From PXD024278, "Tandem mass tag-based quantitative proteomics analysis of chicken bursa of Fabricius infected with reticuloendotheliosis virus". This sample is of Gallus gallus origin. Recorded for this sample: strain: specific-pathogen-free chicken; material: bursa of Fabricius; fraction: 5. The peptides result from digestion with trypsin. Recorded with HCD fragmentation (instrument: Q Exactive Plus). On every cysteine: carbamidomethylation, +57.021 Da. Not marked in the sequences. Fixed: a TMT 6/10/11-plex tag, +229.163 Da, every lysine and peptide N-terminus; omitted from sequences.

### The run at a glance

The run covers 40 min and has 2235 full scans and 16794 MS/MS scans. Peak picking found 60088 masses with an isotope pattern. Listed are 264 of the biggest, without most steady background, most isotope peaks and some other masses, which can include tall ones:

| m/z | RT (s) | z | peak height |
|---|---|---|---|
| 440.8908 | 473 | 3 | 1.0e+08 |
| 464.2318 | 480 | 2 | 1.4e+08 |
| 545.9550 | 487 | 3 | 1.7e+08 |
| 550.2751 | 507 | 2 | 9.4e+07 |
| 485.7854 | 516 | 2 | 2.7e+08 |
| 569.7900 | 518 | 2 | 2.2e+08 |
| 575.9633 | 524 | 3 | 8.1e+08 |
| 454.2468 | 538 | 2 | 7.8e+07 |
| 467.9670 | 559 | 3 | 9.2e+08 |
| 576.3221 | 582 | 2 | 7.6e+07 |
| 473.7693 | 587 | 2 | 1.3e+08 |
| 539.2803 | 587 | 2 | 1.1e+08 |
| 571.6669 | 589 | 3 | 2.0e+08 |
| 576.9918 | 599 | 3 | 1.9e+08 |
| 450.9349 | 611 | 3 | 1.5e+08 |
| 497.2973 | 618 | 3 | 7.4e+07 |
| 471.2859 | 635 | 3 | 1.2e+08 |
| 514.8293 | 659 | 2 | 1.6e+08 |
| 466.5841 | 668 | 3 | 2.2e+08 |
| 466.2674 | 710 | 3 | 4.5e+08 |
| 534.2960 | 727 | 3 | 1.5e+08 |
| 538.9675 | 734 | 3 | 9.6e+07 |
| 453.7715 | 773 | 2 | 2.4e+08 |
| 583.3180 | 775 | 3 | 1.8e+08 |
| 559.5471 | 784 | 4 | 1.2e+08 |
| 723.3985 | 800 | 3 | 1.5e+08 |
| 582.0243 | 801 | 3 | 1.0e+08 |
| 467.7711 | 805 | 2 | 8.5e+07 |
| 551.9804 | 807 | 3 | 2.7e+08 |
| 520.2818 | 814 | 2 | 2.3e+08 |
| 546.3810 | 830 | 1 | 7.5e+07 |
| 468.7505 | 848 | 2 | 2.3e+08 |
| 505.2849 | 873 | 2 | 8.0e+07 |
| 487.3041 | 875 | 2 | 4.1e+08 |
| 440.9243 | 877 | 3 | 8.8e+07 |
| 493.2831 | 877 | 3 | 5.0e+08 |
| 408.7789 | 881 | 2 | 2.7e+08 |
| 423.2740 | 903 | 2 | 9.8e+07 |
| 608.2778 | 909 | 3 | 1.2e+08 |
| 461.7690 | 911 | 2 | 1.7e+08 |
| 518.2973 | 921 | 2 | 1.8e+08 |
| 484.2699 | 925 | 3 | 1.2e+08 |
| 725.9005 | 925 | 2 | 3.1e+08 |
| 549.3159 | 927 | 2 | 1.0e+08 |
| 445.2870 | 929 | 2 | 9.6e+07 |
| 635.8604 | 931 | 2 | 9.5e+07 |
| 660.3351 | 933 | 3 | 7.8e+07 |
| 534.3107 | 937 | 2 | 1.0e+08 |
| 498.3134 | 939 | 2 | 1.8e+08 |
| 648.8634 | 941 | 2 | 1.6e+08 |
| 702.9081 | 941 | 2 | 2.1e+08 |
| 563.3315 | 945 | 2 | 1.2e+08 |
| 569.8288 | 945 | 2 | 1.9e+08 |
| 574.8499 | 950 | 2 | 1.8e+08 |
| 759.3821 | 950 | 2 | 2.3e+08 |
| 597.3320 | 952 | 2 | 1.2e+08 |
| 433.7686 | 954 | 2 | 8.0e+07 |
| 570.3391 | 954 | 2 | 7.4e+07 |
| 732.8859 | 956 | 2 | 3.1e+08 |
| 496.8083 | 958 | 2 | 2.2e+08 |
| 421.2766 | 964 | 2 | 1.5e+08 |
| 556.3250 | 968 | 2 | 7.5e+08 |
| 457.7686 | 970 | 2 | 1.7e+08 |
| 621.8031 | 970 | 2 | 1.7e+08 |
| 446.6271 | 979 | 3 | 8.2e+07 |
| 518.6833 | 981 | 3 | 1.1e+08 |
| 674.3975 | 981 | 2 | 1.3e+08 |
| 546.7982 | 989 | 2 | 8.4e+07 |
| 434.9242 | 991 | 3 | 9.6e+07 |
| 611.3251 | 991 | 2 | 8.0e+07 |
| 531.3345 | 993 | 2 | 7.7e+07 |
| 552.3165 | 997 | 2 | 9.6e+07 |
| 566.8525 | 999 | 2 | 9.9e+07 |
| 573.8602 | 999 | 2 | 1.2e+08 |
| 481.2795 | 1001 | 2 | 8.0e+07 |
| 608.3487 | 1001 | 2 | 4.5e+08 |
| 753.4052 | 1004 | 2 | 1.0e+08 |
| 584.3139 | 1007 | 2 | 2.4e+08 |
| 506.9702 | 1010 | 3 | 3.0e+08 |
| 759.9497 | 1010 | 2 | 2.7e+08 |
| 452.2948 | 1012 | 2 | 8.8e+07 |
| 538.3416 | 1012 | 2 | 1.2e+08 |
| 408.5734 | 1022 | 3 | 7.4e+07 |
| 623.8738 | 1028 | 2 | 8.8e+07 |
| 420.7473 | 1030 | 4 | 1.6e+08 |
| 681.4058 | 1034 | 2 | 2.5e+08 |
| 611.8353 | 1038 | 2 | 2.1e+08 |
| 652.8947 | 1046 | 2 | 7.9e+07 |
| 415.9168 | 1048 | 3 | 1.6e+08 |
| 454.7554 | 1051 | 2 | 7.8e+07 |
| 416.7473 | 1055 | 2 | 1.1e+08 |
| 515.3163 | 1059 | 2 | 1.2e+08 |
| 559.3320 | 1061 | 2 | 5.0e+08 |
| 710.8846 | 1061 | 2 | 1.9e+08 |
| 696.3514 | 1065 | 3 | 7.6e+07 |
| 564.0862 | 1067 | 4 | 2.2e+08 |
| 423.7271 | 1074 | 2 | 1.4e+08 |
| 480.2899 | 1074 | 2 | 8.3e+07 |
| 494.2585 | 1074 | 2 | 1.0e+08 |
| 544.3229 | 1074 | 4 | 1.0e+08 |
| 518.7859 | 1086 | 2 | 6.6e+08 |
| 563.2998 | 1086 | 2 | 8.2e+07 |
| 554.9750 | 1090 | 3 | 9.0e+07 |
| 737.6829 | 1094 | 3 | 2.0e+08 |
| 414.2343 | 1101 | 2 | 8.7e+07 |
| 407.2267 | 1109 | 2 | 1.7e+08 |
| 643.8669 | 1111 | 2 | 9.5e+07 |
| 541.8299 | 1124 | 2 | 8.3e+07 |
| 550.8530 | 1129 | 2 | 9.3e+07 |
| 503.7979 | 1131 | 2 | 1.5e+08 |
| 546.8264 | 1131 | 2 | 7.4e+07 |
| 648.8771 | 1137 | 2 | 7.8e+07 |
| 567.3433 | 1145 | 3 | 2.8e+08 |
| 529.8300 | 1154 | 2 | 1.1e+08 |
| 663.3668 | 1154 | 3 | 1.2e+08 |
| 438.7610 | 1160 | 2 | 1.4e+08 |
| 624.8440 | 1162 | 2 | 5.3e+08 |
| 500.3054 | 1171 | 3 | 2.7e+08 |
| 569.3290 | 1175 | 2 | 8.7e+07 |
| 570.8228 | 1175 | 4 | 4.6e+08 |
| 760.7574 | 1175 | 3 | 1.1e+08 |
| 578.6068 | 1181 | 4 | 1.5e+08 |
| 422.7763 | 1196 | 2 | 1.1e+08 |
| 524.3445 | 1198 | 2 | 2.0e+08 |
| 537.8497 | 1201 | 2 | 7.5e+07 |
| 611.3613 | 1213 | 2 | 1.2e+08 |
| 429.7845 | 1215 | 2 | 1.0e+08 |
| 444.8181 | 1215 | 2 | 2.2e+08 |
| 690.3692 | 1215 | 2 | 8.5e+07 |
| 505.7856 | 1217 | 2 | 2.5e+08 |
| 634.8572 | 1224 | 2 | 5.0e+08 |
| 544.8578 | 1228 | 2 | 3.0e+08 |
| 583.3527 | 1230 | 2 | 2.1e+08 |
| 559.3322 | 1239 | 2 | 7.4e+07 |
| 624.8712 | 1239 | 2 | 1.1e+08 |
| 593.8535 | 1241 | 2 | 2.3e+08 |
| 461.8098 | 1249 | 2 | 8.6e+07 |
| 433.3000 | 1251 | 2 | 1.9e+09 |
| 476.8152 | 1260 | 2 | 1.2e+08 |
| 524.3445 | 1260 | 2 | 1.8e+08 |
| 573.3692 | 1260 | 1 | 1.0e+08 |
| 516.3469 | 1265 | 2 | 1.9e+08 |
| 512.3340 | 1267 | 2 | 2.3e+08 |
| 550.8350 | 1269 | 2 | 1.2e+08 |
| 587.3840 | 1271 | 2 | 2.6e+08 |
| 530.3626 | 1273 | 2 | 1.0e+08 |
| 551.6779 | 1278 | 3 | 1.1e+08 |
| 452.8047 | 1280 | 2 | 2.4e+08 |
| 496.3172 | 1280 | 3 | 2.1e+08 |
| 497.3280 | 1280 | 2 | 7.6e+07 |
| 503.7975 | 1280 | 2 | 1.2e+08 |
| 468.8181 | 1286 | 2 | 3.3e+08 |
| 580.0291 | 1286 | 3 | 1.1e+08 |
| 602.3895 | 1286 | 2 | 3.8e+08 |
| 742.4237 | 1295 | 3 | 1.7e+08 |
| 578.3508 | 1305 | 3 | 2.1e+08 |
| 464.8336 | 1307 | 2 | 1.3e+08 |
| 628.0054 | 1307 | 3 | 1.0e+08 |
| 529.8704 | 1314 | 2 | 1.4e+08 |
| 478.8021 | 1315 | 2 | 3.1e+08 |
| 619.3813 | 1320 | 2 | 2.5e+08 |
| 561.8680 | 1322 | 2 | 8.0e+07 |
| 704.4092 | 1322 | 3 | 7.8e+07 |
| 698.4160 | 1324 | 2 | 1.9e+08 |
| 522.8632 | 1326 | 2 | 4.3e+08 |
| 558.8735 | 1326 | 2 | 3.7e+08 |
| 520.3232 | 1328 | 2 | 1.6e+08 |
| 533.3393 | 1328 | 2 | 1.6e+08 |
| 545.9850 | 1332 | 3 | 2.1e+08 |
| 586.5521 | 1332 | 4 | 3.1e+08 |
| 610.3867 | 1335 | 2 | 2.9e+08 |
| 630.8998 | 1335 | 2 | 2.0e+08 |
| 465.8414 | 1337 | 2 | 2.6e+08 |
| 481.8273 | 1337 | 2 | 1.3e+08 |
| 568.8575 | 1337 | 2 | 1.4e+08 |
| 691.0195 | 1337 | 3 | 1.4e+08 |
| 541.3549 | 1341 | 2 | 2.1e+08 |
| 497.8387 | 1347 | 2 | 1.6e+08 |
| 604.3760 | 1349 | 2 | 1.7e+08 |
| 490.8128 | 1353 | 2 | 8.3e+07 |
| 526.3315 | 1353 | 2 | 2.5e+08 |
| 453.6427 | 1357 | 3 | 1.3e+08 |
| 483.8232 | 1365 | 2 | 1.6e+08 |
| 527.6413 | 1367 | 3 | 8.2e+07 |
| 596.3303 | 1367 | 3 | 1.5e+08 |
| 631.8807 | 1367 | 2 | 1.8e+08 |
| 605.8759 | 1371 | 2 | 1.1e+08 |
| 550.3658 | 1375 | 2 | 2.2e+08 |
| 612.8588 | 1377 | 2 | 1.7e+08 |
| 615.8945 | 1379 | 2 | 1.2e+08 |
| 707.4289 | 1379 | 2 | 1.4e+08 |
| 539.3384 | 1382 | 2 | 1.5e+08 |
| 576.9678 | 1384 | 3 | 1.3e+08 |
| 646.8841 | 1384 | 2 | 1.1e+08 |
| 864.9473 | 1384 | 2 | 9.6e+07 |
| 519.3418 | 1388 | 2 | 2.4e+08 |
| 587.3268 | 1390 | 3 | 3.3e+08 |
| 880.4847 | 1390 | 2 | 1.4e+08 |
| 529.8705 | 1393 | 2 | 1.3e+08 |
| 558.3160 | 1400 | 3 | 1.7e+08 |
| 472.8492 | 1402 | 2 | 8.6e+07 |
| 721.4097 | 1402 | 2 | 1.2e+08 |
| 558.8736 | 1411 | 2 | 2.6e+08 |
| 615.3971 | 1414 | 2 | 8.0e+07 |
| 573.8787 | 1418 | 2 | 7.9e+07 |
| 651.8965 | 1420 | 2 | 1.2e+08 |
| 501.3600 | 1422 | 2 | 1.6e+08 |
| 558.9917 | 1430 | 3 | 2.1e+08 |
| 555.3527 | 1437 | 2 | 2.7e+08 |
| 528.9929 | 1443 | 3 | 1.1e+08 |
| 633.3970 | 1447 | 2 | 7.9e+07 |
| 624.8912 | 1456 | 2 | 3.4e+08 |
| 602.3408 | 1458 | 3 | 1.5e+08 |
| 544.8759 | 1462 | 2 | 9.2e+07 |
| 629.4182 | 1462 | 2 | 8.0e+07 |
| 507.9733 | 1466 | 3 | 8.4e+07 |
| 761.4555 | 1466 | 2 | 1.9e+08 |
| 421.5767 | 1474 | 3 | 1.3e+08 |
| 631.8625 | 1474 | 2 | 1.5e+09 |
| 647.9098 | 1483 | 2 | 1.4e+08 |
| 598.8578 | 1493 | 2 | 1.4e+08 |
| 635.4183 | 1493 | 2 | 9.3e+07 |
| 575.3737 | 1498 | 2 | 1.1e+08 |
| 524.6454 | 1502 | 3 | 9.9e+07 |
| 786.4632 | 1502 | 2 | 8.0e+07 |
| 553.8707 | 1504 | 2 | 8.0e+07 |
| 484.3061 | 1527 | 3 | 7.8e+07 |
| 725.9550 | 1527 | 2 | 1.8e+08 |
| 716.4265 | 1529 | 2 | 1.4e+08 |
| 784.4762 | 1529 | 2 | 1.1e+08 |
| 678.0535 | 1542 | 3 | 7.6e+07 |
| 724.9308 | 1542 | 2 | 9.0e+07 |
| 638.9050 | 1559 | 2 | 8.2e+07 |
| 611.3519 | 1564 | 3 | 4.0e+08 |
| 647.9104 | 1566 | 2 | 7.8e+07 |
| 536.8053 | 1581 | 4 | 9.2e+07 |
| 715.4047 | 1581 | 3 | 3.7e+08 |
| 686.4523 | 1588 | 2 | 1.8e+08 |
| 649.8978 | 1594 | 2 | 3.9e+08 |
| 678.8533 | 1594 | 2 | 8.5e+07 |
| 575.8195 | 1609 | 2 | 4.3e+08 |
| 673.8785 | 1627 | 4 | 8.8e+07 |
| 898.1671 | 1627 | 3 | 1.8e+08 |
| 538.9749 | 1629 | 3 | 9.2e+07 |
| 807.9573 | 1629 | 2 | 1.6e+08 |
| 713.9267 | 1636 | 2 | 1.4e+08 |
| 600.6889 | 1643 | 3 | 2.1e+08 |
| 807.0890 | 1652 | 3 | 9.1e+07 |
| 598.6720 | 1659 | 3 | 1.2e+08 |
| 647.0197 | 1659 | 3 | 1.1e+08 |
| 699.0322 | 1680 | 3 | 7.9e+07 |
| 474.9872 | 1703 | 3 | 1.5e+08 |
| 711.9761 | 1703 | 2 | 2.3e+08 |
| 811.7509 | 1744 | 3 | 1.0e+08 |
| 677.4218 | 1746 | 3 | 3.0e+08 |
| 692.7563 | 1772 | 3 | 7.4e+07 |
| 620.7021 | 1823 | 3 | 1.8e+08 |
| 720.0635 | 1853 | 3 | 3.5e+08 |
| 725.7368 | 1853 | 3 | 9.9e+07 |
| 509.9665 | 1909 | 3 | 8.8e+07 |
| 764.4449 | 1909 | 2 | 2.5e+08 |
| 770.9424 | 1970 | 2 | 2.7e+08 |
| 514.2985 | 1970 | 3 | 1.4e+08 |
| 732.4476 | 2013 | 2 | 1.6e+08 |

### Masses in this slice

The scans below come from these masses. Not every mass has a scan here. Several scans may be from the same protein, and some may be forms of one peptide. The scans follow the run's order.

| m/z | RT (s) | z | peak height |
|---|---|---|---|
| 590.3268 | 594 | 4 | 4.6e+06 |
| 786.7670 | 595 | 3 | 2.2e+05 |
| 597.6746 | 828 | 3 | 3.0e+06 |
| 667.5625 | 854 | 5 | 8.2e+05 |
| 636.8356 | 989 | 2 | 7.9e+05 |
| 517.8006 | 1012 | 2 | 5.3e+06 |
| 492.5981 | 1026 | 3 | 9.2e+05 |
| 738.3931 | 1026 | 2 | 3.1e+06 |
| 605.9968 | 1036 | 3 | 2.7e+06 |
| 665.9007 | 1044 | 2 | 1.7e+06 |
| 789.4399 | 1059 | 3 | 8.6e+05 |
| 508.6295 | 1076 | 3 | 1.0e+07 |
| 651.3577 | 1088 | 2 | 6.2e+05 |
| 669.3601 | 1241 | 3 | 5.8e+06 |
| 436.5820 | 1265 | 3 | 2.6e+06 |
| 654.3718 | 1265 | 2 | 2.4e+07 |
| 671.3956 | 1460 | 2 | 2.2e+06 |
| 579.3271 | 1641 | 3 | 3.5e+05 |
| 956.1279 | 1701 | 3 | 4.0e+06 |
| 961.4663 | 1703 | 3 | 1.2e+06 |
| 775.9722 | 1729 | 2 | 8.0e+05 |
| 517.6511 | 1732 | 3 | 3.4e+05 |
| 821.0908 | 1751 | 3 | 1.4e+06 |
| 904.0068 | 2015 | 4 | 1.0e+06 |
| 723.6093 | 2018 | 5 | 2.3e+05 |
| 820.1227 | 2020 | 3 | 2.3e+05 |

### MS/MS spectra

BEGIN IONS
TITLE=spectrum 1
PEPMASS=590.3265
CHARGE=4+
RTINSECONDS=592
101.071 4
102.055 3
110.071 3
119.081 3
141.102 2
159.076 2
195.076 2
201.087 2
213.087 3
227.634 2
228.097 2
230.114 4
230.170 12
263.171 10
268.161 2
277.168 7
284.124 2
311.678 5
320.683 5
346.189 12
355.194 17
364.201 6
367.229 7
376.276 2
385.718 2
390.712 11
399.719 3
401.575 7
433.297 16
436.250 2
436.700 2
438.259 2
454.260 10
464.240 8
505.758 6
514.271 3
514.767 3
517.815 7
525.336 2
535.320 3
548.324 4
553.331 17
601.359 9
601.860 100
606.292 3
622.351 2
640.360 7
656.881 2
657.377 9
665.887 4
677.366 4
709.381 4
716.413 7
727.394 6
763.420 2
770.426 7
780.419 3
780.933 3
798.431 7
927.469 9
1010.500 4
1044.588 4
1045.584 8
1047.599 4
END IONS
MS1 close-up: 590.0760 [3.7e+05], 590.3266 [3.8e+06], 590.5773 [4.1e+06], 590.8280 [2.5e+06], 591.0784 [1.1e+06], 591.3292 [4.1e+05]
ID: HSVSSAETQPAKEDGK
Assignment confidence: confident
Source protein: Erythrocyte membrane protein band 4.1 like 2 (EPB41L2, A0A8V0XPT4)
Peaks accounted for:
ion	m/z
y1	376.28
y2	433.30
y3	548.32
y4	677.37
y5²⁺	517.82
y7²⁺	601.86
y7³⁺	401.58
y8²⁺	665.89
y9²⁺	716.41
y10²⁺	780.93
b1	367.23
b2	454.26
b2²⁺	227.63
b3	553.33
b3²⁺	277.17
b4	640.36
b4²⁺	320.68
b5	727.39
b5²⁺	364.20
b6	798.43
b6²⁺	399.72
b7	927.47
b7²⁺	464.24
b8²⁺	514.77
y8-H2O²⁺	656.88
y8-NH3²⁺	657.38
b2-H2O	436.25
b3-H2O	535.32
b3-H2O²⁺	268.16
b4-H2O	622.35
b4-H2O²⁺	311.68
b5-H2O	709.38
b5-H2O²⁺	355.19
b6-H2O	780.42
b6-H2O²⁺	390.71
b8-H2O	1010.50
b8-H2O²⁺	505.76
a3	525.34
internal SA	159.08
internal AE	201.09
internal TQ	230.11
internal PAKED	770.43
imm. Q	101.07
imm. E	102.06
imm. H	110.07
tag ion	230.17

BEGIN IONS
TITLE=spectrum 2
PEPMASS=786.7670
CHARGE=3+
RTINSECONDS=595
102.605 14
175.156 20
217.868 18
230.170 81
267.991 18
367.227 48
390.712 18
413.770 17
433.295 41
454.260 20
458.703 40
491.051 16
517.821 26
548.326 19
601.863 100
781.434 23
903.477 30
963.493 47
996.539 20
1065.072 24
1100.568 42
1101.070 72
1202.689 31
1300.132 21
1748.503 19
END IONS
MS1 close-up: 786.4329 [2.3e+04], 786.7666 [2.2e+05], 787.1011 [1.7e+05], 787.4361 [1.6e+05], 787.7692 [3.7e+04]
The same neutral mass as scan 1, in a different charge state and at about the same time. The peaks in common include scan 1's b1, b2, y2, y3, y5²⁺ and y7²⁺.
ID: HSVSSAETQPAKEDGK
Assignment confidence: fairly confident
Source protein: Erythrocyte membrane protein band 4.1 like 2 (EPB41L2, A0A8V0XPT4)
Peaks accounted for:
ion	m/z
y2	433.30
y3	548.33
y5²⁺	517.82
y7²⁺	601.86
y13²⁺	903.48
y15²⁺	996.54
b1	367.23
b2	454.26
b14²⁺	963.49
b6-H2O²⁺	390.71
tag ion	230.17

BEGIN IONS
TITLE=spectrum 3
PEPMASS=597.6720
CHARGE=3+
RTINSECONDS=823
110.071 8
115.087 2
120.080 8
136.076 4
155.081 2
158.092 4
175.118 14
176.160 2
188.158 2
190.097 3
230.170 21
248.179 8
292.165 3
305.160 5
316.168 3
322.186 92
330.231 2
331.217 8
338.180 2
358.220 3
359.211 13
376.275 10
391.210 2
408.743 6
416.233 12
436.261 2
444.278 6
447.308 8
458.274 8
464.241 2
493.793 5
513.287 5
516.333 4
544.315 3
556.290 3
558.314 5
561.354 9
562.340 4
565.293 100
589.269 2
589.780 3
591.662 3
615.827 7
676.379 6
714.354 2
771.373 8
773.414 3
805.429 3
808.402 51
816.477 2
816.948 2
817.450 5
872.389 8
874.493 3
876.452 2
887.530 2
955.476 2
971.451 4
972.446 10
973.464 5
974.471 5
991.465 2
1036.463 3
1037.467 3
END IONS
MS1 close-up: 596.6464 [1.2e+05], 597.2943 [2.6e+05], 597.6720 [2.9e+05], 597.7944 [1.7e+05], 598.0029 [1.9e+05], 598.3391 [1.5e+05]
ID: RSLETVAEN(deam)NAK
Assignment confidence: fairly confident
Source protein: Erythrocyte membrane protein band 4.1 like 2 (EPB41L2, A0A8V0XPT4)
Peaks accounted for:
ion	m/z
y1	376.28
y2	447.31
y3	561.35
y4	676.38
y5	805.43
y6	876.45
b4²⁺	358.22
b5	816.48
b5²⁺	408.74
b6²⁺	458.27
b7²⁺	493.79
b8²⁺	558.31
b9²⁺	615.83
parent-H2O³⁺	591.66
tag ion	230.17

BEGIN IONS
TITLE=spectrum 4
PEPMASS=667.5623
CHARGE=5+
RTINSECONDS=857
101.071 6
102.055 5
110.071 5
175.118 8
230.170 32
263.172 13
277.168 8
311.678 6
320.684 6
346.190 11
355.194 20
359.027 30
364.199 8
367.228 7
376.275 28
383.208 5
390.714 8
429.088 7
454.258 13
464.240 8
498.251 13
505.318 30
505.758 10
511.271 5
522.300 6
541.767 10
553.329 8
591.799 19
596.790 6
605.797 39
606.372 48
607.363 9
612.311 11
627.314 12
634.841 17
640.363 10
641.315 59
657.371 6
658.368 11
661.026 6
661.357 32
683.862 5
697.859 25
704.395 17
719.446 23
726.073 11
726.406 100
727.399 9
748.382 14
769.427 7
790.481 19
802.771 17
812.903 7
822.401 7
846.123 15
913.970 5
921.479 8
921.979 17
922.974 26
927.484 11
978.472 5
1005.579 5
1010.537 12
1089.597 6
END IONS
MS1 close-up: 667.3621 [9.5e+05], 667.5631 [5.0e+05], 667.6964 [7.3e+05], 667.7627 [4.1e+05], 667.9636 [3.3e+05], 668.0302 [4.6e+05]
ID: HSVSSAETQPAKEDGKEMEVEK via the M+1 peak
Assignment confidence: confident
Source protein: Erythrocyte membrane protein band 4.1 like 2 (EPB41L2, A0A8V0XPT4)
Peaks accounted for:
ion	m/z
y1	376.28
y2	505.32
y8²⁺	704.40
y13³⁺	726.41
y15³⁺	802.77
b1	367.23
b2	454.26
b3	553.33
b3²⁺	277.17
b4	640.36
b4²⁺	320.68
b5	727.40
b5²⁺	364.20
b7	927.48
b7²⁺	464.24
b10²⁺	627.31
b4-H2O²⁺	311.68
b5-H2O²⁺	355.19
b6-H2O²⁺	390.71
b8-H2O²⁺	505.76
imm. Q	101.07
imm. E	102.06
imm. H	110.07
tag ion	230.17

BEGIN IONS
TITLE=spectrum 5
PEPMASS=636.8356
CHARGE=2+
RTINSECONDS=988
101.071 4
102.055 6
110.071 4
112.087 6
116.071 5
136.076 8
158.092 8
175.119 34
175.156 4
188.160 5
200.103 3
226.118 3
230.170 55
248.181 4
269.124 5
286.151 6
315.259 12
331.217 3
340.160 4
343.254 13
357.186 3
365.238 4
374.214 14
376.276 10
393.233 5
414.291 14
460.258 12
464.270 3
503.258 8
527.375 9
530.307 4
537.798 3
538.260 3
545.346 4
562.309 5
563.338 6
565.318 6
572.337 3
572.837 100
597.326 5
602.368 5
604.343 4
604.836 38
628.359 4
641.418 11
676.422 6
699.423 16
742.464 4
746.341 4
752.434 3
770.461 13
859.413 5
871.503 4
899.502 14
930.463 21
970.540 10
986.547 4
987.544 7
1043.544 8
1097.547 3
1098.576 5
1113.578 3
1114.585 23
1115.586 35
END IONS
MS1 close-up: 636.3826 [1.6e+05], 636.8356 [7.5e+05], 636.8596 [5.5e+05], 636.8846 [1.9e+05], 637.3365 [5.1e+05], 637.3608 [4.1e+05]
ID: YAVLM(ox)QM(ox)R
Assignment confidence: fairly confident
Source protein: Tudor-interacting repair regulator protein (NUDT16L1, Q9IAY5)
Peaks accounted for:
ion	m/z
y1	175.12
b1	393.23
b2	464.27
b3	563.34
b4	676.42
y1-NH3	158.09
a1	365.24
parent-CH4SO²⁺	604.84
imm. Q	101.07
imm. R-NH3	112.09
imm. Y	136.08
tag ion	230.17
Probably co-isolated: LALNEEAQR (2+, m/z 636.86): y3 374.21, b2 414.29, y4 503.26, b3 527.38, b4 641.42, y6 746.34, b5 770.46, b6 899.50, y8 930.46, b7 970.54

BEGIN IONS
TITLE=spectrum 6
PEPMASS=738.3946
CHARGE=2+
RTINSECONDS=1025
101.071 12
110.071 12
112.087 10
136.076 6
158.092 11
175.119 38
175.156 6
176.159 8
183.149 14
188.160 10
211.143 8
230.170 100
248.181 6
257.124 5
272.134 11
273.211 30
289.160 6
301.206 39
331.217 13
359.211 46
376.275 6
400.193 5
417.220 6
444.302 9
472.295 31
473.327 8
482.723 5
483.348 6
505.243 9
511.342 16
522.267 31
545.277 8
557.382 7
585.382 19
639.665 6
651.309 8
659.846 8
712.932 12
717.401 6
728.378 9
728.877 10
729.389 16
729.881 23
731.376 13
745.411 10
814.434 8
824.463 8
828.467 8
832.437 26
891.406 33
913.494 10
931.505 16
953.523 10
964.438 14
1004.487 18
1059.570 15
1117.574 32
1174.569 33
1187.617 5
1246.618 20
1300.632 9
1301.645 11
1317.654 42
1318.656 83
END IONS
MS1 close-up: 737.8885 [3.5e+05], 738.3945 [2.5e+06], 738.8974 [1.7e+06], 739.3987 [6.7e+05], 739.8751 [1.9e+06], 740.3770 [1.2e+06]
ID: ELICSVQQNR
Assignment confidence: confident
Source protein: Non-structural maintenance of chromosomes element 4 (NSMCE4A, A0A8V0X2D1)
Peaks accounted for:
ion	m/z
y1	175.12
y2	289.16
y3	417.22
y4	545.28
y6	731.38
y7	891.41
y8	1004.49
y9	1117.57
b1	359.21
b2	472.30
b3	585.38
b4	745.41
b5	832.44
b6	931.51
b7	1059.57
b8	1187.62
y1-NH3	158.09
y2-NH3	272.13
y3-NH3	400.19
b5-H2O	814.43
b6-H2O	913.49
a1	331.22
a2	444.30
a3	557.38
parent-H2O²⁺	729.39
parent-NH3²⁺	729.88
internal QQ	257.12
imm. Q	101.07
imm. R-NH3	112.09
tag ion	230.17

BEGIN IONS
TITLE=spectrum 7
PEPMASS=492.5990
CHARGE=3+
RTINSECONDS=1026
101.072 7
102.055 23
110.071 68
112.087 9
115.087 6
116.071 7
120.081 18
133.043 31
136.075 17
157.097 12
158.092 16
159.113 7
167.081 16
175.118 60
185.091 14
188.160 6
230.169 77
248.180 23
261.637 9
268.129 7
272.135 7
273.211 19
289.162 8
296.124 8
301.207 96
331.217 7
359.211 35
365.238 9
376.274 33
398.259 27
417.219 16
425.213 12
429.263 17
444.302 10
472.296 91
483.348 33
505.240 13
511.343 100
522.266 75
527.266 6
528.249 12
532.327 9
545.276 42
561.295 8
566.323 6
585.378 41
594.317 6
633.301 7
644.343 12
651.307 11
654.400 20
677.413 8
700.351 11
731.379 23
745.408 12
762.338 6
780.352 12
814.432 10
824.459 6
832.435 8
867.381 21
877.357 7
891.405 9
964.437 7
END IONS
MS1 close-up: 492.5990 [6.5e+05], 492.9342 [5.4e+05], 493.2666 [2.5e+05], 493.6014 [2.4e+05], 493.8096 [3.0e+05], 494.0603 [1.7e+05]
The same neutral mass as scan 6, at another charge and at about the same time. The peaks in common include that scan's b4, b5, y1, y2, y3, y4, y6 and y7.
ID: ELICSVQQNR
Assignment confidence: confident
Source protein: Non-structural maintenance of chromosomes element 4 (NSMCE4A, A0A8V0X2D1)
Peaks accounted for:
ion	m/z
y1	175.12
y2	289.16
y3	417.22
y4	545.28
y5	644.34
y6	731.38
y7	891.41
b1	359.21
b2	472.30
b3	585.38
b4	745.41
b5	832.44
y1-NH3	158.09
y2-NH3	272.14
y4-H2O	527.27
y4-NH3	528.25
b5-H2O	814.43
a1	331.22
a2	444.30
imm. Q	101.07
imm. E	102.06
imm. R-NH3	112.09
imm. C(cam)	133.04
tag ion	230.17

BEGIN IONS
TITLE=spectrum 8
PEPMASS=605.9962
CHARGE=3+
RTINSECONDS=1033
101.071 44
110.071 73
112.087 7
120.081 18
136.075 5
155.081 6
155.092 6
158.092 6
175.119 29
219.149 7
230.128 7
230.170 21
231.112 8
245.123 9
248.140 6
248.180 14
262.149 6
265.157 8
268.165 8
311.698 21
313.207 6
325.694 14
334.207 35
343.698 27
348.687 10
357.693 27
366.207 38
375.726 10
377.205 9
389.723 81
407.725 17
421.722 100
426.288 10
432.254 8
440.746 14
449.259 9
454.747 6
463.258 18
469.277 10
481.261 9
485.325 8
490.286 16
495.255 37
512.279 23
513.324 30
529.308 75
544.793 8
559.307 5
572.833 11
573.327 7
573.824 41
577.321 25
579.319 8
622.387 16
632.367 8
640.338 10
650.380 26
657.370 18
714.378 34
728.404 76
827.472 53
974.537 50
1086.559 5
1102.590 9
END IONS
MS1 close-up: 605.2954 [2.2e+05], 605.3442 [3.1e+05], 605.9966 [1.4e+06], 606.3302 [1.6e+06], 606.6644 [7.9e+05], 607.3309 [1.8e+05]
ID: M(ox)LSHQFVAQPGLSR
Assignment confidence: confident
Source protein: Mitogen-activated protein kinase kinase kinase kinase (LOC107055388, A0A8V0Y9Q1)
Peaks accounted for:
ion	m/z
y1	175.12
y2	262.15
y4	432.25
y5	529.31
y5²⁺	265.16
y6	657.37
y7	728.40
y8	827.47
y9	974.54
y10	1102.59
b1	377.21
b2	490.29
b3	577.32
b4	714.38
b4²⁺	357.69
b5²⁺	421.72
b6²⁺	495.26
b7²⁺	544.79
y1-NH3	158.09
y2-NH3	245.12
y5-NH3	512.28
y6-NH3	640.34
b2-CH4SO	426.29
b3-CH4SO	513.32
b3-H2O	559.31
b4-CH4SO	650.38
b4-H2O²⁺	348.69
internal PG	155.08
internal PGL	268.17
imm. Q	101.07
imm. H	110.07
imm. R-NH3	112.09
imm. F	120.08
tag ion	230.17

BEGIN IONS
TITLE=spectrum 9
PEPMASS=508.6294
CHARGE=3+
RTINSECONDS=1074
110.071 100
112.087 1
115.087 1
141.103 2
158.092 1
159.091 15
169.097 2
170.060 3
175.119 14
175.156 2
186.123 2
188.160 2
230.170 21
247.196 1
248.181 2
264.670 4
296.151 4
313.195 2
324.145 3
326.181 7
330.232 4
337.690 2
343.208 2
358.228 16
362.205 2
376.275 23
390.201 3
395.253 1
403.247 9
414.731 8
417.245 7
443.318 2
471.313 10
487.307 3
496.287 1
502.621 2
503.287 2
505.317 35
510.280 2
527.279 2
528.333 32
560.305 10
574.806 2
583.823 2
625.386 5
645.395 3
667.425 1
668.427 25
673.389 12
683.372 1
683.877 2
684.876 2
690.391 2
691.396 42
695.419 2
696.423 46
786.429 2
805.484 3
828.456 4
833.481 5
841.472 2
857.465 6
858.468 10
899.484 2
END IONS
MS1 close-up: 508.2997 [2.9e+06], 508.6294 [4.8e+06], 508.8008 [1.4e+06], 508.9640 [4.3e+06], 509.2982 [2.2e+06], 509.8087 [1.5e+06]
ID: QLGPAHWEK
Assignment confidence: confident
Source protein: Family with sequence similarity 98 member A (FAM98A, Q5ZMB0)
Peaks accounted for:
ion	m/z
y1	376.28
y2	505.32
y3	691.40
y4	828.46
y4²⁺	414.73
y5	899.48
y8²⁺	583.82
b1	358.23
b2	471.31
b3	528.33
b4	625.39
b5	696.42
b6	833.48
b6²⁺	417.25
b7²⁺	510.28
b8²⁺	574.81
y2-H2O	487.31
y3-H2O	673.39
y3-NH3²⁺	337.69
a1	330.23
a2	443.32
a5	668.43
a6	805.48
parent-H2O³⁺	502.62
internal PA-CO	141.10
internal PA	169.10
internal HW-CO	296.15
internal HW	324.15
imm. H	110.07
imm. W	159.09
tag ion	230.17

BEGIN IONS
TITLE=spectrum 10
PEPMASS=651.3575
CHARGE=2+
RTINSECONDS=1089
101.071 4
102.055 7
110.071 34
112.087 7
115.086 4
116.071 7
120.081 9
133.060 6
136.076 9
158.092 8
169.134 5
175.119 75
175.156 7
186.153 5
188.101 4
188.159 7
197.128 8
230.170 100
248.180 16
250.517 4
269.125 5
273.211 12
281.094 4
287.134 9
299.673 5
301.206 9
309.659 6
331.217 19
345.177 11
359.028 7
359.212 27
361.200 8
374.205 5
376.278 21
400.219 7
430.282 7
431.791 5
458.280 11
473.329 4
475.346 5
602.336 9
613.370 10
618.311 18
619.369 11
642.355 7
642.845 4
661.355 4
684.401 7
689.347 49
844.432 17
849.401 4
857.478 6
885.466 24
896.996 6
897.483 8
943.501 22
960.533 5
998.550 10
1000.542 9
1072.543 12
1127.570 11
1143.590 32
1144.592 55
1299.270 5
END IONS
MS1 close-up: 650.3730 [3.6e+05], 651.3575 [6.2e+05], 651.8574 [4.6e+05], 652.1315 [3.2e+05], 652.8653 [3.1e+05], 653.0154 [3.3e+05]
ID: EVCAPVIER
Assignment confidence: confident
Source protein: E3 ubiquitin-protein ligase HERC2 (HERC2, A0A8V0XEM6)
Peaks accounted for:
ion	m/z
y1	175.12
y5	613.37
y6	684.40
y7	844.43
y8	943.50
b1	359.21
b2	458.28
b3	618.31
b4	689.35
b6	885.47
b7	998.55
y1-NH3	158.09
y2-NH3	287.13
y3-NH3	400.22
a1	331.22
a2	430.28
a4	661.36
a6	857.48
parent-H2O²⁺	642.36
parent-NH3²⁺	642.85
imm. E	102.06
imm. R-NH3	112.09
tag ion	230.17

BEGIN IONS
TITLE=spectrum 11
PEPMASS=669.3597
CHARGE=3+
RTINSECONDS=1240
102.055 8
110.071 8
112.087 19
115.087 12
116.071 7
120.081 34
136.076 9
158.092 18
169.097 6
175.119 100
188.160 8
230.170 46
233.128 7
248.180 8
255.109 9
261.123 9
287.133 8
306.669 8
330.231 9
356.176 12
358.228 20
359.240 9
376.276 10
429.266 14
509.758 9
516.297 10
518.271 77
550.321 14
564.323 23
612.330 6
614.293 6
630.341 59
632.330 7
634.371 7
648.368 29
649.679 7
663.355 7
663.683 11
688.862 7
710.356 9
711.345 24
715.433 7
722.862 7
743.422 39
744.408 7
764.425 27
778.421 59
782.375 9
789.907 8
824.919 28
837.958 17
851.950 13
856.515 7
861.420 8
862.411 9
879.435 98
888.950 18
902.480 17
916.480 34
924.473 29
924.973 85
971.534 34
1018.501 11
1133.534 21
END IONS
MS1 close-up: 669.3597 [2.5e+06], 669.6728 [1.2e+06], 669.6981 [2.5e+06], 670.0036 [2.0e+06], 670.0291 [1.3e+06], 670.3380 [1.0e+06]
ID: QASNLIDRPAPYFER
Assignment confidence: confident
Source protein: Erythrocyte membrane protein band 4.1 like 2 (EPB41L2, A0A8V0XPT4)
Peaks accounted for:
ion	m/z
y1	175.12
y4	614.29
y5	711.35
y5²⁺	356.18
y6	782.38
y7	879.44
y8²⁺	518.27
y10²⁺	632.33
y11²⁺	688.86
y14²⁺	824.92
b1	358.23
b2	429.27
b3	516.30
b4	630.34
b5	743.42
b6	856.52
b7	971.53
b8²⁺	564.32
b10²⁺	648.37
b12²⁺	778.42
b13²⁺	851.95
b14²⁺	916.48
y1-NH3	158.09
y2-NH3	287.13
y7-H2O	861.42
y7-NH3	862.41
y8-NH3	1018.50
y8-NH3²⁺	509.76
y9-NH3	1133.53
b4-H2O	612.33
a1	330.23
a5	715.43
parent-H2O³⁺	663.36
parent-NH3³⁺	663.68
internal PA	169.10
internal PY-CO	233.13
internal PY	261.12
imm. E	102.06
imm. R-NH3	112.09
imm. F	120.08
imm. Y	136.08
tag ion	230.17

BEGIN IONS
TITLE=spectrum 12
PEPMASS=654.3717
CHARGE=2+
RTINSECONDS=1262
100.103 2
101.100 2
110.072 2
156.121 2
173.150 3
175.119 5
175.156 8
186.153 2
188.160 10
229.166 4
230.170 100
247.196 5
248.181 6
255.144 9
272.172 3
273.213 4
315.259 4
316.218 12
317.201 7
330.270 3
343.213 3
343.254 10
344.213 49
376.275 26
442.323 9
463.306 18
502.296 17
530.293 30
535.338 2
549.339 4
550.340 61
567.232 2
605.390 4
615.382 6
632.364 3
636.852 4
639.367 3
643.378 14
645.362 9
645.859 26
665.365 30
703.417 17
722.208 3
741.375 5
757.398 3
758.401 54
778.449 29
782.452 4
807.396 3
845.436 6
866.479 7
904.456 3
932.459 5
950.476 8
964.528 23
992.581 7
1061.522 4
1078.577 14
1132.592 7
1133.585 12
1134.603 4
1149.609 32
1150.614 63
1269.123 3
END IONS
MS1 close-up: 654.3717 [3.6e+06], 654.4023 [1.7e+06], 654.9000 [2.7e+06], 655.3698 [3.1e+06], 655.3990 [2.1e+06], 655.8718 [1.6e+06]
ID: NWLDSSK
Assignment confidence: confident
Source protein: Erythrocyte membrane protein band 4.1 like 2 (EPB41L2, A0A8V0XPT4)
Peaks accounted for:
ion	m/z
y1	376.28
y2	463.31
y3	550.34
y4	665.37
y5	778.45
y6	964.53
b1	344.21
b2	530.29
b3	643.38
b4	758.40
b5	845.44
b6	932.46
b4-NH3	741.38
a1	316.22
a2	502.30
a3	615.38
parent-H2O²⁺	645.36
parent-NH3²⁺	645.86
tag ion	230.17

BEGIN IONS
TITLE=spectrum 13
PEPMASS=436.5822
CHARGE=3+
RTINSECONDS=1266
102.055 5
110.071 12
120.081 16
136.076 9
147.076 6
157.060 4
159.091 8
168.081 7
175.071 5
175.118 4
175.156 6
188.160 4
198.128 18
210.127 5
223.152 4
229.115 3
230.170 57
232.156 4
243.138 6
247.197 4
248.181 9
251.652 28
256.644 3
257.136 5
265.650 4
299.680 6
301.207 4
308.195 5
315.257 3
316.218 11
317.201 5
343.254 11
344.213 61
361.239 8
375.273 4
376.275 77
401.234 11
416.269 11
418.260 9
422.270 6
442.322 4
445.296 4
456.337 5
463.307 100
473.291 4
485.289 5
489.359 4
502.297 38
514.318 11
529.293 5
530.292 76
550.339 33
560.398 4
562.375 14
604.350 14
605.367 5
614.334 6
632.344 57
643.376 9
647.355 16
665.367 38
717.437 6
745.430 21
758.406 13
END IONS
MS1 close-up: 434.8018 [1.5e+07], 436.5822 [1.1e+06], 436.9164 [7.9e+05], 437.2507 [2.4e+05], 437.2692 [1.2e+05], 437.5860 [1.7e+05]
The same neutral mass as scan 12, in a different charge state and at about the same time. Recurring here: scan 12's b1, b2, b3, b4, y1, y2, y3 and y4.
ID: NWLDSSK
Assignment confidence: confident
Source protein: Erythrocyte membrane protein band 4.1 like 2 (EPB41L2, A0A8V0XPT4)
Peaks accounted for:
ion	m/z
y1	376.28
y2	463.31
y2²⁺	232.16
y3	550.34
y4	665.37
b1	344.21
b2	530.29
b3	643.38
b4	758.41
y2-H2O	445.30
y2-H2O²⁺	223.15
y4-H2O	647.36
a1	316.22
a2	502.30
internal SS-CO	147.08
internal SS-H2O	157.06
internal SS	175.07
imm. W	159.09
tag ion	230.17

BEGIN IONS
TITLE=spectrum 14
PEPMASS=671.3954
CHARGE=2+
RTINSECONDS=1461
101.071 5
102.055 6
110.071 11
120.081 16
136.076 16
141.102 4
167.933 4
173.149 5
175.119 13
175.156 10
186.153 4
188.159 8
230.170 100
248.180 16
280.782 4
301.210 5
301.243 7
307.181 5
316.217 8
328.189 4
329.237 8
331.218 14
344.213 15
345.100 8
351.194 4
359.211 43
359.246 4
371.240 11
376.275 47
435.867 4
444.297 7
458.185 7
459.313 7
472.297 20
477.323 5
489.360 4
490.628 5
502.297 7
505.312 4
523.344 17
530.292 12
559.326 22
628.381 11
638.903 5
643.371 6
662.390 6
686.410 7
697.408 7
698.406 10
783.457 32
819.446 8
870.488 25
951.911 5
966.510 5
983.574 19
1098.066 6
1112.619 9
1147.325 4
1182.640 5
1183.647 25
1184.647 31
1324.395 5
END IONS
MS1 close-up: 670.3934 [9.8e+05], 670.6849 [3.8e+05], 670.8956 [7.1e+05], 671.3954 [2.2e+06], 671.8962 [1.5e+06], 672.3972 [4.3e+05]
ID: EISPYFK
Assignment confidence: confident
Source protein: Alpha-1-syntrophin (SNTA1, A0A8V0ZGJ3)
Peaks accounted for:
ion	m/z
y1	376.28
y2	523.34
y3	686.41
y4	783.46
y5	870.49
y6	983.57
b1	359.21
b2	472.30
b3	559.33
b5	819.45
b6	966.51
y1-NH3	359.25
a1	331.22
a2	444.30
parent-H2O²⁺	662.39
imm. E	102.06
imm. F	120.08
imm. Y	136.08
tag ion	230.17

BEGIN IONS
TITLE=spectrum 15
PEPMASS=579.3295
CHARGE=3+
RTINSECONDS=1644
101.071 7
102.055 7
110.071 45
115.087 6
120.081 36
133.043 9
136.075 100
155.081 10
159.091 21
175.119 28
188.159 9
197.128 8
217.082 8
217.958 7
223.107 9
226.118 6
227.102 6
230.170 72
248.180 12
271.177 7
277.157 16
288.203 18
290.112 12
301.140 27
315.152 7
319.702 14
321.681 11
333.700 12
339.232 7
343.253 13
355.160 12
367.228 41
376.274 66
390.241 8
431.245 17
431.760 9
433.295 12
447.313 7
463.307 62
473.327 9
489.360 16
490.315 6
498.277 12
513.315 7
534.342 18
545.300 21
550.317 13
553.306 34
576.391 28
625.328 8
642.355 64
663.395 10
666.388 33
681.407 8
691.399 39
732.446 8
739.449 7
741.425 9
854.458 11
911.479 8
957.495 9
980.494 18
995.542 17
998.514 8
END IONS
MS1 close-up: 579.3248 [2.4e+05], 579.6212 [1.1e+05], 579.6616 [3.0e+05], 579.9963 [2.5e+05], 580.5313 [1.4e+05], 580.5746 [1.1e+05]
ID: HWLLTDVPGAELR
Assignment confidence: confident
Source protein: Phosphatidylethanolamine binding protein 4 (PEBP4, A0A8V0ZBY1)
Peaks accounted for:
ion	m/z
y1	175.12
y2	288.20
y5	545.30
y6	642.36
y6²⁺	321.68
y7	741.43
y9	957.50
b1	367.23
b2	553.31
b2²⁺	277.16
b3	666.39
b3²⁺	333.70
b4²⁺	390.24
b6	995.54
b6²⁺	498.28
y2-NH3	271.18
y6-NH3	625.33
b5-H2O²⁺	431.76
a1	339.23
internal PGA	226.12
internal PGAE	355.16
imm. E	102.06
imm. H	110.07
imm. W	159.09
tag ion	230.17

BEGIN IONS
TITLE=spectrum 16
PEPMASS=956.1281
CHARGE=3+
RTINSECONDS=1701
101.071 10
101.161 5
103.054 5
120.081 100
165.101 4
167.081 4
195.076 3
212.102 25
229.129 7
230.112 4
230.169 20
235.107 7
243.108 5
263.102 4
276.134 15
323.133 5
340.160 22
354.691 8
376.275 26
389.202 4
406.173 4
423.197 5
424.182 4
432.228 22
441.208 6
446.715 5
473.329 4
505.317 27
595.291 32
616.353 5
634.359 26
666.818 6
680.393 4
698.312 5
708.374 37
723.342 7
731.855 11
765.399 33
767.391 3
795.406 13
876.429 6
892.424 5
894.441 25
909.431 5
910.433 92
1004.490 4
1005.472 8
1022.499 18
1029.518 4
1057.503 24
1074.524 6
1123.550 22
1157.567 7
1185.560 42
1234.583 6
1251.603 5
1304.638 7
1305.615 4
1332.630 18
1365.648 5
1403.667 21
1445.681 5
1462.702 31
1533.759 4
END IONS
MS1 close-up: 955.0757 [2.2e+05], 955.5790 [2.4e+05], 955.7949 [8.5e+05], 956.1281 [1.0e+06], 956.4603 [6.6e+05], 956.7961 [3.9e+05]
ID: SDYISDFQFAPNQTQEMEEK via the M+1 peak
Assignment confidence: confident
Source protein: Erythrocyte membrane protein band 4.1 like 2 (EPB41L2, A0A8V0XPT4)
Peaks accounted for:
ion	m/z
y1	376.28
y2	505.32
y3	634.36
y4	765.40
y5	894.44
y6	1022.50
y7	1123.55
y8	1251.60
y9	1365.65
y10	1462.70
y10²⁺	731.86
b2	432.23
b3	595.29
b4	708.37
b5	795.41
b6	910.43
b7	1057.50
b8	1185.56
b9	1332.63
b10	1403.67
y3-H2O	616.35
y5-H2O	876.43
y6-H2O	1004.49
y6-NH3	1005.47
y8-NH3	1234.58
y10-NH3	1445.68
y10-NH3²⁺	723.34
b6-H2O	892.42
a8	1157.57
a9	1304.64
internal PN	212.10
internal QT	230.11
internal DF-CO	235.11
internal NQ	243.11
internal DF	263.10
internal FQ	276.13
internal PNQ	340.16
internal PNQT	441.21
internal PNQTQE	698.31
imm. Q	101.07
imm. F	120.08
tag ion	230.17

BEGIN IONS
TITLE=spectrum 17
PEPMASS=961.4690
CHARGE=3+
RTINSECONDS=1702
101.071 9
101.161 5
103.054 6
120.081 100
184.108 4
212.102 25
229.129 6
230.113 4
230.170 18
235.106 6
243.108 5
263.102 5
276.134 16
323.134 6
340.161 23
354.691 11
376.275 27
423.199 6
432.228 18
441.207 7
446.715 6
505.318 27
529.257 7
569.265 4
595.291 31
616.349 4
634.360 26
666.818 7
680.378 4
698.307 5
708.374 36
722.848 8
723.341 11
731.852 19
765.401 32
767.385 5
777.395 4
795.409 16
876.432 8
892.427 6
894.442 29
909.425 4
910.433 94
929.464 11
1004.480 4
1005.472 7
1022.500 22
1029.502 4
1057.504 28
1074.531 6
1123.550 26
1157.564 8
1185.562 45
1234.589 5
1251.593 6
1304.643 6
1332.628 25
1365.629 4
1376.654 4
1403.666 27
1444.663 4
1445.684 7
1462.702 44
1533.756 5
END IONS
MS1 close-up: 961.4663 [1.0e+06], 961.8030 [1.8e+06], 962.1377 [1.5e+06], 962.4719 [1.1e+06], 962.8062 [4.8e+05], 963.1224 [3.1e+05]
ID: SDYISDFQFAP(ox)NQTQEMEEK via the M+1 peak
Assignment confidence: fairly confident
Source protein: Erythrocyte membrane protein band 4.1 like 2 (EPB41L2, A0A8V0XPT4)
Peaks accounted for:
ion	m/z
y1	376.28
y2	505.32
y3	634.36
y4	765.40
y5	894.44
y6	1022.50
y7	1123.55
b2	432.23
b3	595.29
b4	708.37
b5	795.41
b6	910.43
b7	1057.50
b8	1185.56
b9	1332.63
b10	1403.67
y3-H2O	616.35
y5-H2O	876.43
y6-NH3	1005.47
y8-NH3	1234.59
b5-H2O	777.40
b6-H2O	892.43
a4	680.38
a7	1029.50
a8	1157.56
internal QT-H2O	212.10
internal QT	230.11
internal DF-CO	235.11
internal NQ	243.11
internal DF	263.10
internal FQ	276.13
internal FQF	423.20
imm. Q	101.07
imm. F	120.08
tag ion	230.17

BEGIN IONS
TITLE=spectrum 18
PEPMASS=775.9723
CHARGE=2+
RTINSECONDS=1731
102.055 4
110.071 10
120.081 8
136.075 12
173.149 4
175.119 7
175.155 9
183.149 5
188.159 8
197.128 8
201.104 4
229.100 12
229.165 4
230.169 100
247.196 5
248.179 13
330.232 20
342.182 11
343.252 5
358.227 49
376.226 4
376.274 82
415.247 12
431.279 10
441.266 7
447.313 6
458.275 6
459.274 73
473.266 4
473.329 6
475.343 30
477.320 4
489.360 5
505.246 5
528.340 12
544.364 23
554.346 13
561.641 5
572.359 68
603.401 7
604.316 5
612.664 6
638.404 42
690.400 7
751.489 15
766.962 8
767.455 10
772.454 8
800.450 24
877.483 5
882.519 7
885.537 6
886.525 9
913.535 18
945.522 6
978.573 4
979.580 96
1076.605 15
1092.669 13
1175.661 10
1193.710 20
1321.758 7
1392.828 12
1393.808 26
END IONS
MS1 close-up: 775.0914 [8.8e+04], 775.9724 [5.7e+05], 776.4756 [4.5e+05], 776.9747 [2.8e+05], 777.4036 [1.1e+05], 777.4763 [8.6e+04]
ID: QTLPMIYVK
Assignment confidence: confident
Source protein: Glycogen synthase kinase-3 beta (GSK3A, A0A8V1A1J1)
Peaks accounted for:
ion	m/z
y1	376.27
y2	475.34
y3	638.40
y4	751.49
y6	979.58
y7	1092.67
y8	1193.71
b1	358.23
b2	459.27
b3	572.36
b5	800.45
b6	913.54
b7	1076.61
b8	1175.66
b2-H2O	441.27
b3-H2O	554.35
a1	330.23
a2	431.28
a3	544.36
a5	772.45
a6	885.54
parent-H2O²⁺	766.96
parent-NH3²⁺	767.46
internal PM-CO	201.10
internal PM	229.10
internal LPM	342.18
internal PMIY	505.25
internal PMIYV	604.32
imm. Y	136.08
tag ion	230.17

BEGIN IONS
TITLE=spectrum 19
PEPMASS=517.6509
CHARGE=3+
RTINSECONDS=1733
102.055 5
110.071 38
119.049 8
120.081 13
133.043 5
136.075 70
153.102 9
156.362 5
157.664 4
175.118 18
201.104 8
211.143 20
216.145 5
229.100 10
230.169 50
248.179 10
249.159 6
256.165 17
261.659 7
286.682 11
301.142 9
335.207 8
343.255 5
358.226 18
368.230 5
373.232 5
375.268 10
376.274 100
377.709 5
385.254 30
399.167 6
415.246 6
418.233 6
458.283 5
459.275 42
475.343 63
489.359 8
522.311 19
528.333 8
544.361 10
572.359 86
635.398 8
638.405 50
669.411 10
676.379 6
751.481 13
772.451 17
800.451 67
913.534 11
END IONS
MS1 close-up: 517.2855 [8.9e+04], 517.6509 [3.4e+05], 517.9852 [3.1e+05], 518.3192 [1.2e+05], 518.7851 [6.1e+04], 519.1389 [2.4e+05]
The same neutral mass as scan 18, at another charge and at about the same time. Shared peaks include that scan's b2, b3, b5, b6, y1, y2, y3 and y4.
ID: QTLPMIYVK
Assignment confidence: confident
Source protein: Glycogen synthase kinase-3 beta (GSK3A, A0A8V1A1J1)
Peaks accounted for:
ion	m/z
y1	376.27
y2	475.34
y3	638.41
y4	751.48
b1	358.23
b2	459.28
b3	572.36
b4	669.41
b5	800.45
b6	913.53
a3	544.36
a5	772.45
internal PM-CO	201.10
internal LP	211.14
internal PM	229.10
imm. Y	136.08
tag ion	230.17

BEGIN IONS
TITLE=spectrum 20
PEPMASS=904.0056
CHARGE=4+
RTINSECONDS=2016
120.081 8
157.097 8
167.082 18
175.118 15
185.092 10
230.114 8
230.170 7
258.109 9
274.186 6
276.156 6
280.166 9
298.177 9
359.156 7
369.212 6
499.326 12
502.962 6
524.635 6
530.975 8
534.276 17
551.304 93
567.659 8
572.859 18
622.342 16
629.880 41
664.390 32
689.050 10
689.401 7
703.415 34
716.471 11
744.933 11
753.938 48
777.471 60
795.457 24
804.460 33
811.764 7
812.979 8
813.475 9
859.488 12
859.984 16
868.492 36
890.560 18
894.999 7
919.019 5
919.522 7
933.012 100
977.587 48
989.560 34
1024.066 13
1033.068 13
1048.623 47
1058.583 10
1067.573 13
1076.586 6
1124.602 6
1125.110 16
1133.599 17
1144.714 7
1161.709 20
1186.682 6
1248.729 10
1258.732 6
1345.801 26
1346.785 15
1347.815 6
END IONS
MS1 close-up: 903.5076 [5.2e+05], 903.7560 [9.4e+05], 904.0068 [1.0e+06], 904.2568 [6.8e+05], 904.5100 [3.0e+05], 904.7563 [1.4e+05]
ID: EKPALFNFTTQELSSNPSLASILIPAHAR via the M+2 peak
Assignment confidence: confident
Source protein: Glycogen synthase kinase-3 beta (GSK3A, A0A8V1A1J1)
Peaks accounted for:
ion	m/z
y1	175.12
y5	551.30
y5²⁺	276.16
y6	664.39
y7	777.47
y8	890.56
y9	977.59
y10	1048.62
y11	1161.71
y12	1248.73
y13	1345.80
b2	716.47
b5²⁺	499.33
b6	1144.71
b6²⁺	572.86
b7²⁺	629.88
b8²⁺	703.42
b9²⁺	753.94
b10²⁺	804.46
b11²⁺	868.49
b12²⁺	933.01
b13²⁺	989.56
b14²⁺	1033.07
b15²⁺	1076.59
b16²⁺	1133.60
y5-NH3	534.28
b9-H2O²⁺	744.93
b10-H2O²⁺	795.46
b11-H2O²⁺	859.49
b11-NH3²⁺	859.98
b14-H2O²⁺	1024.07
b15-H2O²⁺	1067.57
b16-H2O²⁺	1124.60
internal PS-CO	157.10
internal PS-H2O	167.08
internal PS	185.09
internal TQ	230.11
internal QE	258.11
internal PSL-H2O	280.17
internal PSL	298.18
internal TQE	359.16
internal PSLA	369.21
imm. F	120.08
tag ion	230.17
b16-H2O²⁺ iso1	1125.11

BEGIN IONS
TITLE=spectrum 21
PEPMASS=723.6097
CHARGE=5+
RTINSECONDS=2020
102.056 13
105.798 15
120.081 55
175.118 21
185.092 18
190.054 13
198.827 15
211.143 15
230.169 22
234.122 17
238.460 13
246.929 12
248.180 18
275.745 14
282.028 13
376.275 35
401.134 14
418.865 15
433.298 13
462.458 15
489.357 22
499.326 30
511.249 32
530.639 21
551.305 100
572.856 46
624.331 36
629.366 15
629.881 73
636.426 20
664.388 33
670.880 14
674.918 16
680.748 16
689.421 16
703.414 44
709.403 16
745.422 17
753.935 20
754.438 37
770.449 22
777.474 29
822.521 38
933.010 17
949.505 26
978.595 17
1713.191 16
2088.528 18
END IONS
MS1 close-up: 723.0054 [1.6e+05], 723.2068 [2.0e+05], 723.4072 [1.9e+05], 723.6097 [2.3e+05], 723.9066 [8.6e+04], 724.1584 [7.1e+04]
ID: EKPALFNFTTQELSSNPSLASILIPAHAR via the M+3 peak
Assignment confidence: fairly confident
Source protein: Glycogen synthase kinase-3 beta (GSK3A, A0A8V1A1J1)
Peaks accounted for:
ion	m/z
y1	175.12
y5	551.31
y6	664.39
y7	777.47
b5²⁺	499.33
b6²⁺	572.86
b7²⁺	629.88
b8²⁺	703.41
b9²⁺	753.94
b12²⁺	933.01
b9-NH3²⁺	745.42
internal PS	185.09
internal IP	211.14
imm. E	102.06
imm. F	120.08
tag ion	230.17
b9²⁺ iso1	754.44

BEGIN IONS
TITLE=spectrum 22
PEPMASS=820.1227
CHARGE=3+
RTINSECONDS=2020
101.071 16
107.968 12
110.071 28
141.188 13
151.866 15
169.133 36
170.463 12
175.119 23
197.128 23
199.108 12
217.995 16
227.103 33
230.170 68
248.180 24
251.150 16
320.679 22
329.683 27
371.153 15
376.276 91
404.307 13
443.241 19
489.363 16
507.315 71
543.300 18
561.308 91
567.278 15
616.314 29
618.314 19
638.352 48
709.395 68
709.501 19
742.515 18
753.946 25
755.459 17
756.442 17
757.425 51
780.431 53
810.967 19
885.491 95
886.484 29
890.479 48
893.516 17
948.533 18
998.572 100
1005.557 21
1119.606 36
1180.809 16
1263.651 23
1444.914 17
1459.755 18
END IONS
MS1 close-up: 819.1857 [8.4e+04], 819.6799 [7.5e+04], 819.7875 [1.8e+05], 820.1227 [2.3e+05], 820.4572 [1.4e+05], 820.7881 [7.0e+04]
ID: ETTPVQLPVSGPELAAMMK via the M+1 peak
Assignment confidence: confident
Source protein: E3 ubiquitin-protein ligase HERC2 (HERC2, A0A8V0XEM6)
Peaks accounted for:
ion	m/z
y1	376.28
y2	507.32
y3	638.35
y4	709.40
y5	780.43
y6	893.52
y8	1119.61
y10	1263.65
b3	561.31
b5	757.43
b6	885.49
b7	998.57
b3-H2O	543.30
internal PV-CO	169.13
internal PV	197.13
internal TP	199.11
internal PE	227.10
internal SGPE	371.15
internal PVSGPE	567.28
imm. Q	101.07
tag ion	230.17

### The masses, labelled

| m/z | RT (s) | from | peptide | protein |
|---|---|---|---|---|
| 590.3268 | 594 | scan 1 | HSVSSAETQPAKEDGK | EPB41L2 |
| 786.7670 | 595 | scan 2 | HSVSSAETQPAKEDGK | EPB41L2 |
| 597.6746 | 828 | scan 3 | RSLETVAEN(deam)NAK | EPB41L2 |
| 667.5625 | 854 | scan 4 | HSVSSAETQPAKEDGKEMEVEK via the M+1 peak | EPB41L2 |
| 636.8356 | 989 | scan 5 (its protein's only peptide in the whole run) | YAVLM(ox)QM(ox)R | NUDT16L1 (rests on one peptide) |
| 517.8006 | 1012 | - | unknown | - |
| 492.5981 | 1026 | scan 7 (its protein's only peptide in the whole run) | ELICSVQQNR | NSMCE4A (rests on one peptide) |
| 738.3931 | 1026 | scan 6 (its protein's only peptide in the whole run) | ELICSVQQNR | NSMCE4A (rests on one peptide) |
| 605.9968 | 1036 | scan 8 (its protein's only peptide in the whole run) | M(ox)LSHQFVAQPGLSR | Mitogen-activated protein kinase kinase kinase kinase (A0A8V0Y9Q1) (rests on one peptide) |
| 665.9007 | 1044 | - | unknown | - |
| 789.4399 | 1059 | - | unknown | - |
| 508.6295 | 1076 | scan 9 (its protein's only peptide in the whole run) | QLGPAHWEK | FAM98A (rests on one peptide) |
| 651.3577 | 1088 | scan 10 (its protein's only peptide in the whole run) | EVCAPVIER | HERC2 (rests on one peptide) |
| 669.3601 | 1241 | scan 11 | QASNLIDRPAPYFER | EPB41L2 |
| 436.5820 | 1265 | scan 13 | NWLDSSK | EPB41L2 |
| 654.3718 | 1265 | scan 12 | NWLDSSK | EPB41L2 |
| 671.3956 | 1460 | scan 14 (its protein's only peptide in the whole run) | EISPYFK | SNTA1 (rests on one peptide) |
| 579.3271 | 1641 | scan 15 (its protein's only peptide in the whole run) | HWLLTDVPGAELR | PEBP4 (rests on one peptide) |
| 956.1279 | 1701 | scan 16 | SDYISDFQFAPNQTQEMEEK via the M+1 peak | EPB41L2 |
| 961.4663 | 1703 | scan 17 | SDYISDFQFAP(ox)NQTQEMEEK via the M+1 peak | EPB41L2 |
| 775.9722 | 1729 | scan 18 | QTLPMIYVK | GSK3A |
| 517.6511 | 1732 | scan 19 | QTLPMIYVK | GSK3A |
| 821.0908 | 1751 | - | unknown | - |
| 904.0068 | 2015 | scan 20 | EKPALFNFTTQELSSNPSLASILIPAHAR via the M+2 peak | GSK3A |
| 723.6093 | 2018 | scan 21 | EKPALFNFTTQELSSNPSLASILIPAHAR via the M+3 peak | GSK3A |
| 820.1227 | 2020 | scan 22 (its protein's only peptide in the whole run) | ETTPVQLPVSGPELAAMMK via the M+1 peak | HERC2 (rests on one peptide) |

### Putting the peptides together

- Scans 1, 2, 3, 4, 11, 12, 13, 16 and 17: 6 peptides of Erythrocyte membrane protein band 4.1 like 2 (EPB41L2, A0A8V0XPT4). These scans cover residues 126-137, 145-166, 252-258, 336-355 and 508-522 of its 1210 residues.
- Scans 10 and 22: 2 peptides of E3 ubiquitin-protein ligase HERC2 (HERC2, A0A8V0XEM6). These scans cover residues 1500-1508 and 1847-1865 of its 4834 residues.
- Scans 18, 19, 20 and 21: 2 peptides of Glycogen synthase kinase-3 beta (GSK3A, A0A8V1A1J1). These scans cover residues 151-159 and 355-383 of its 448 residues.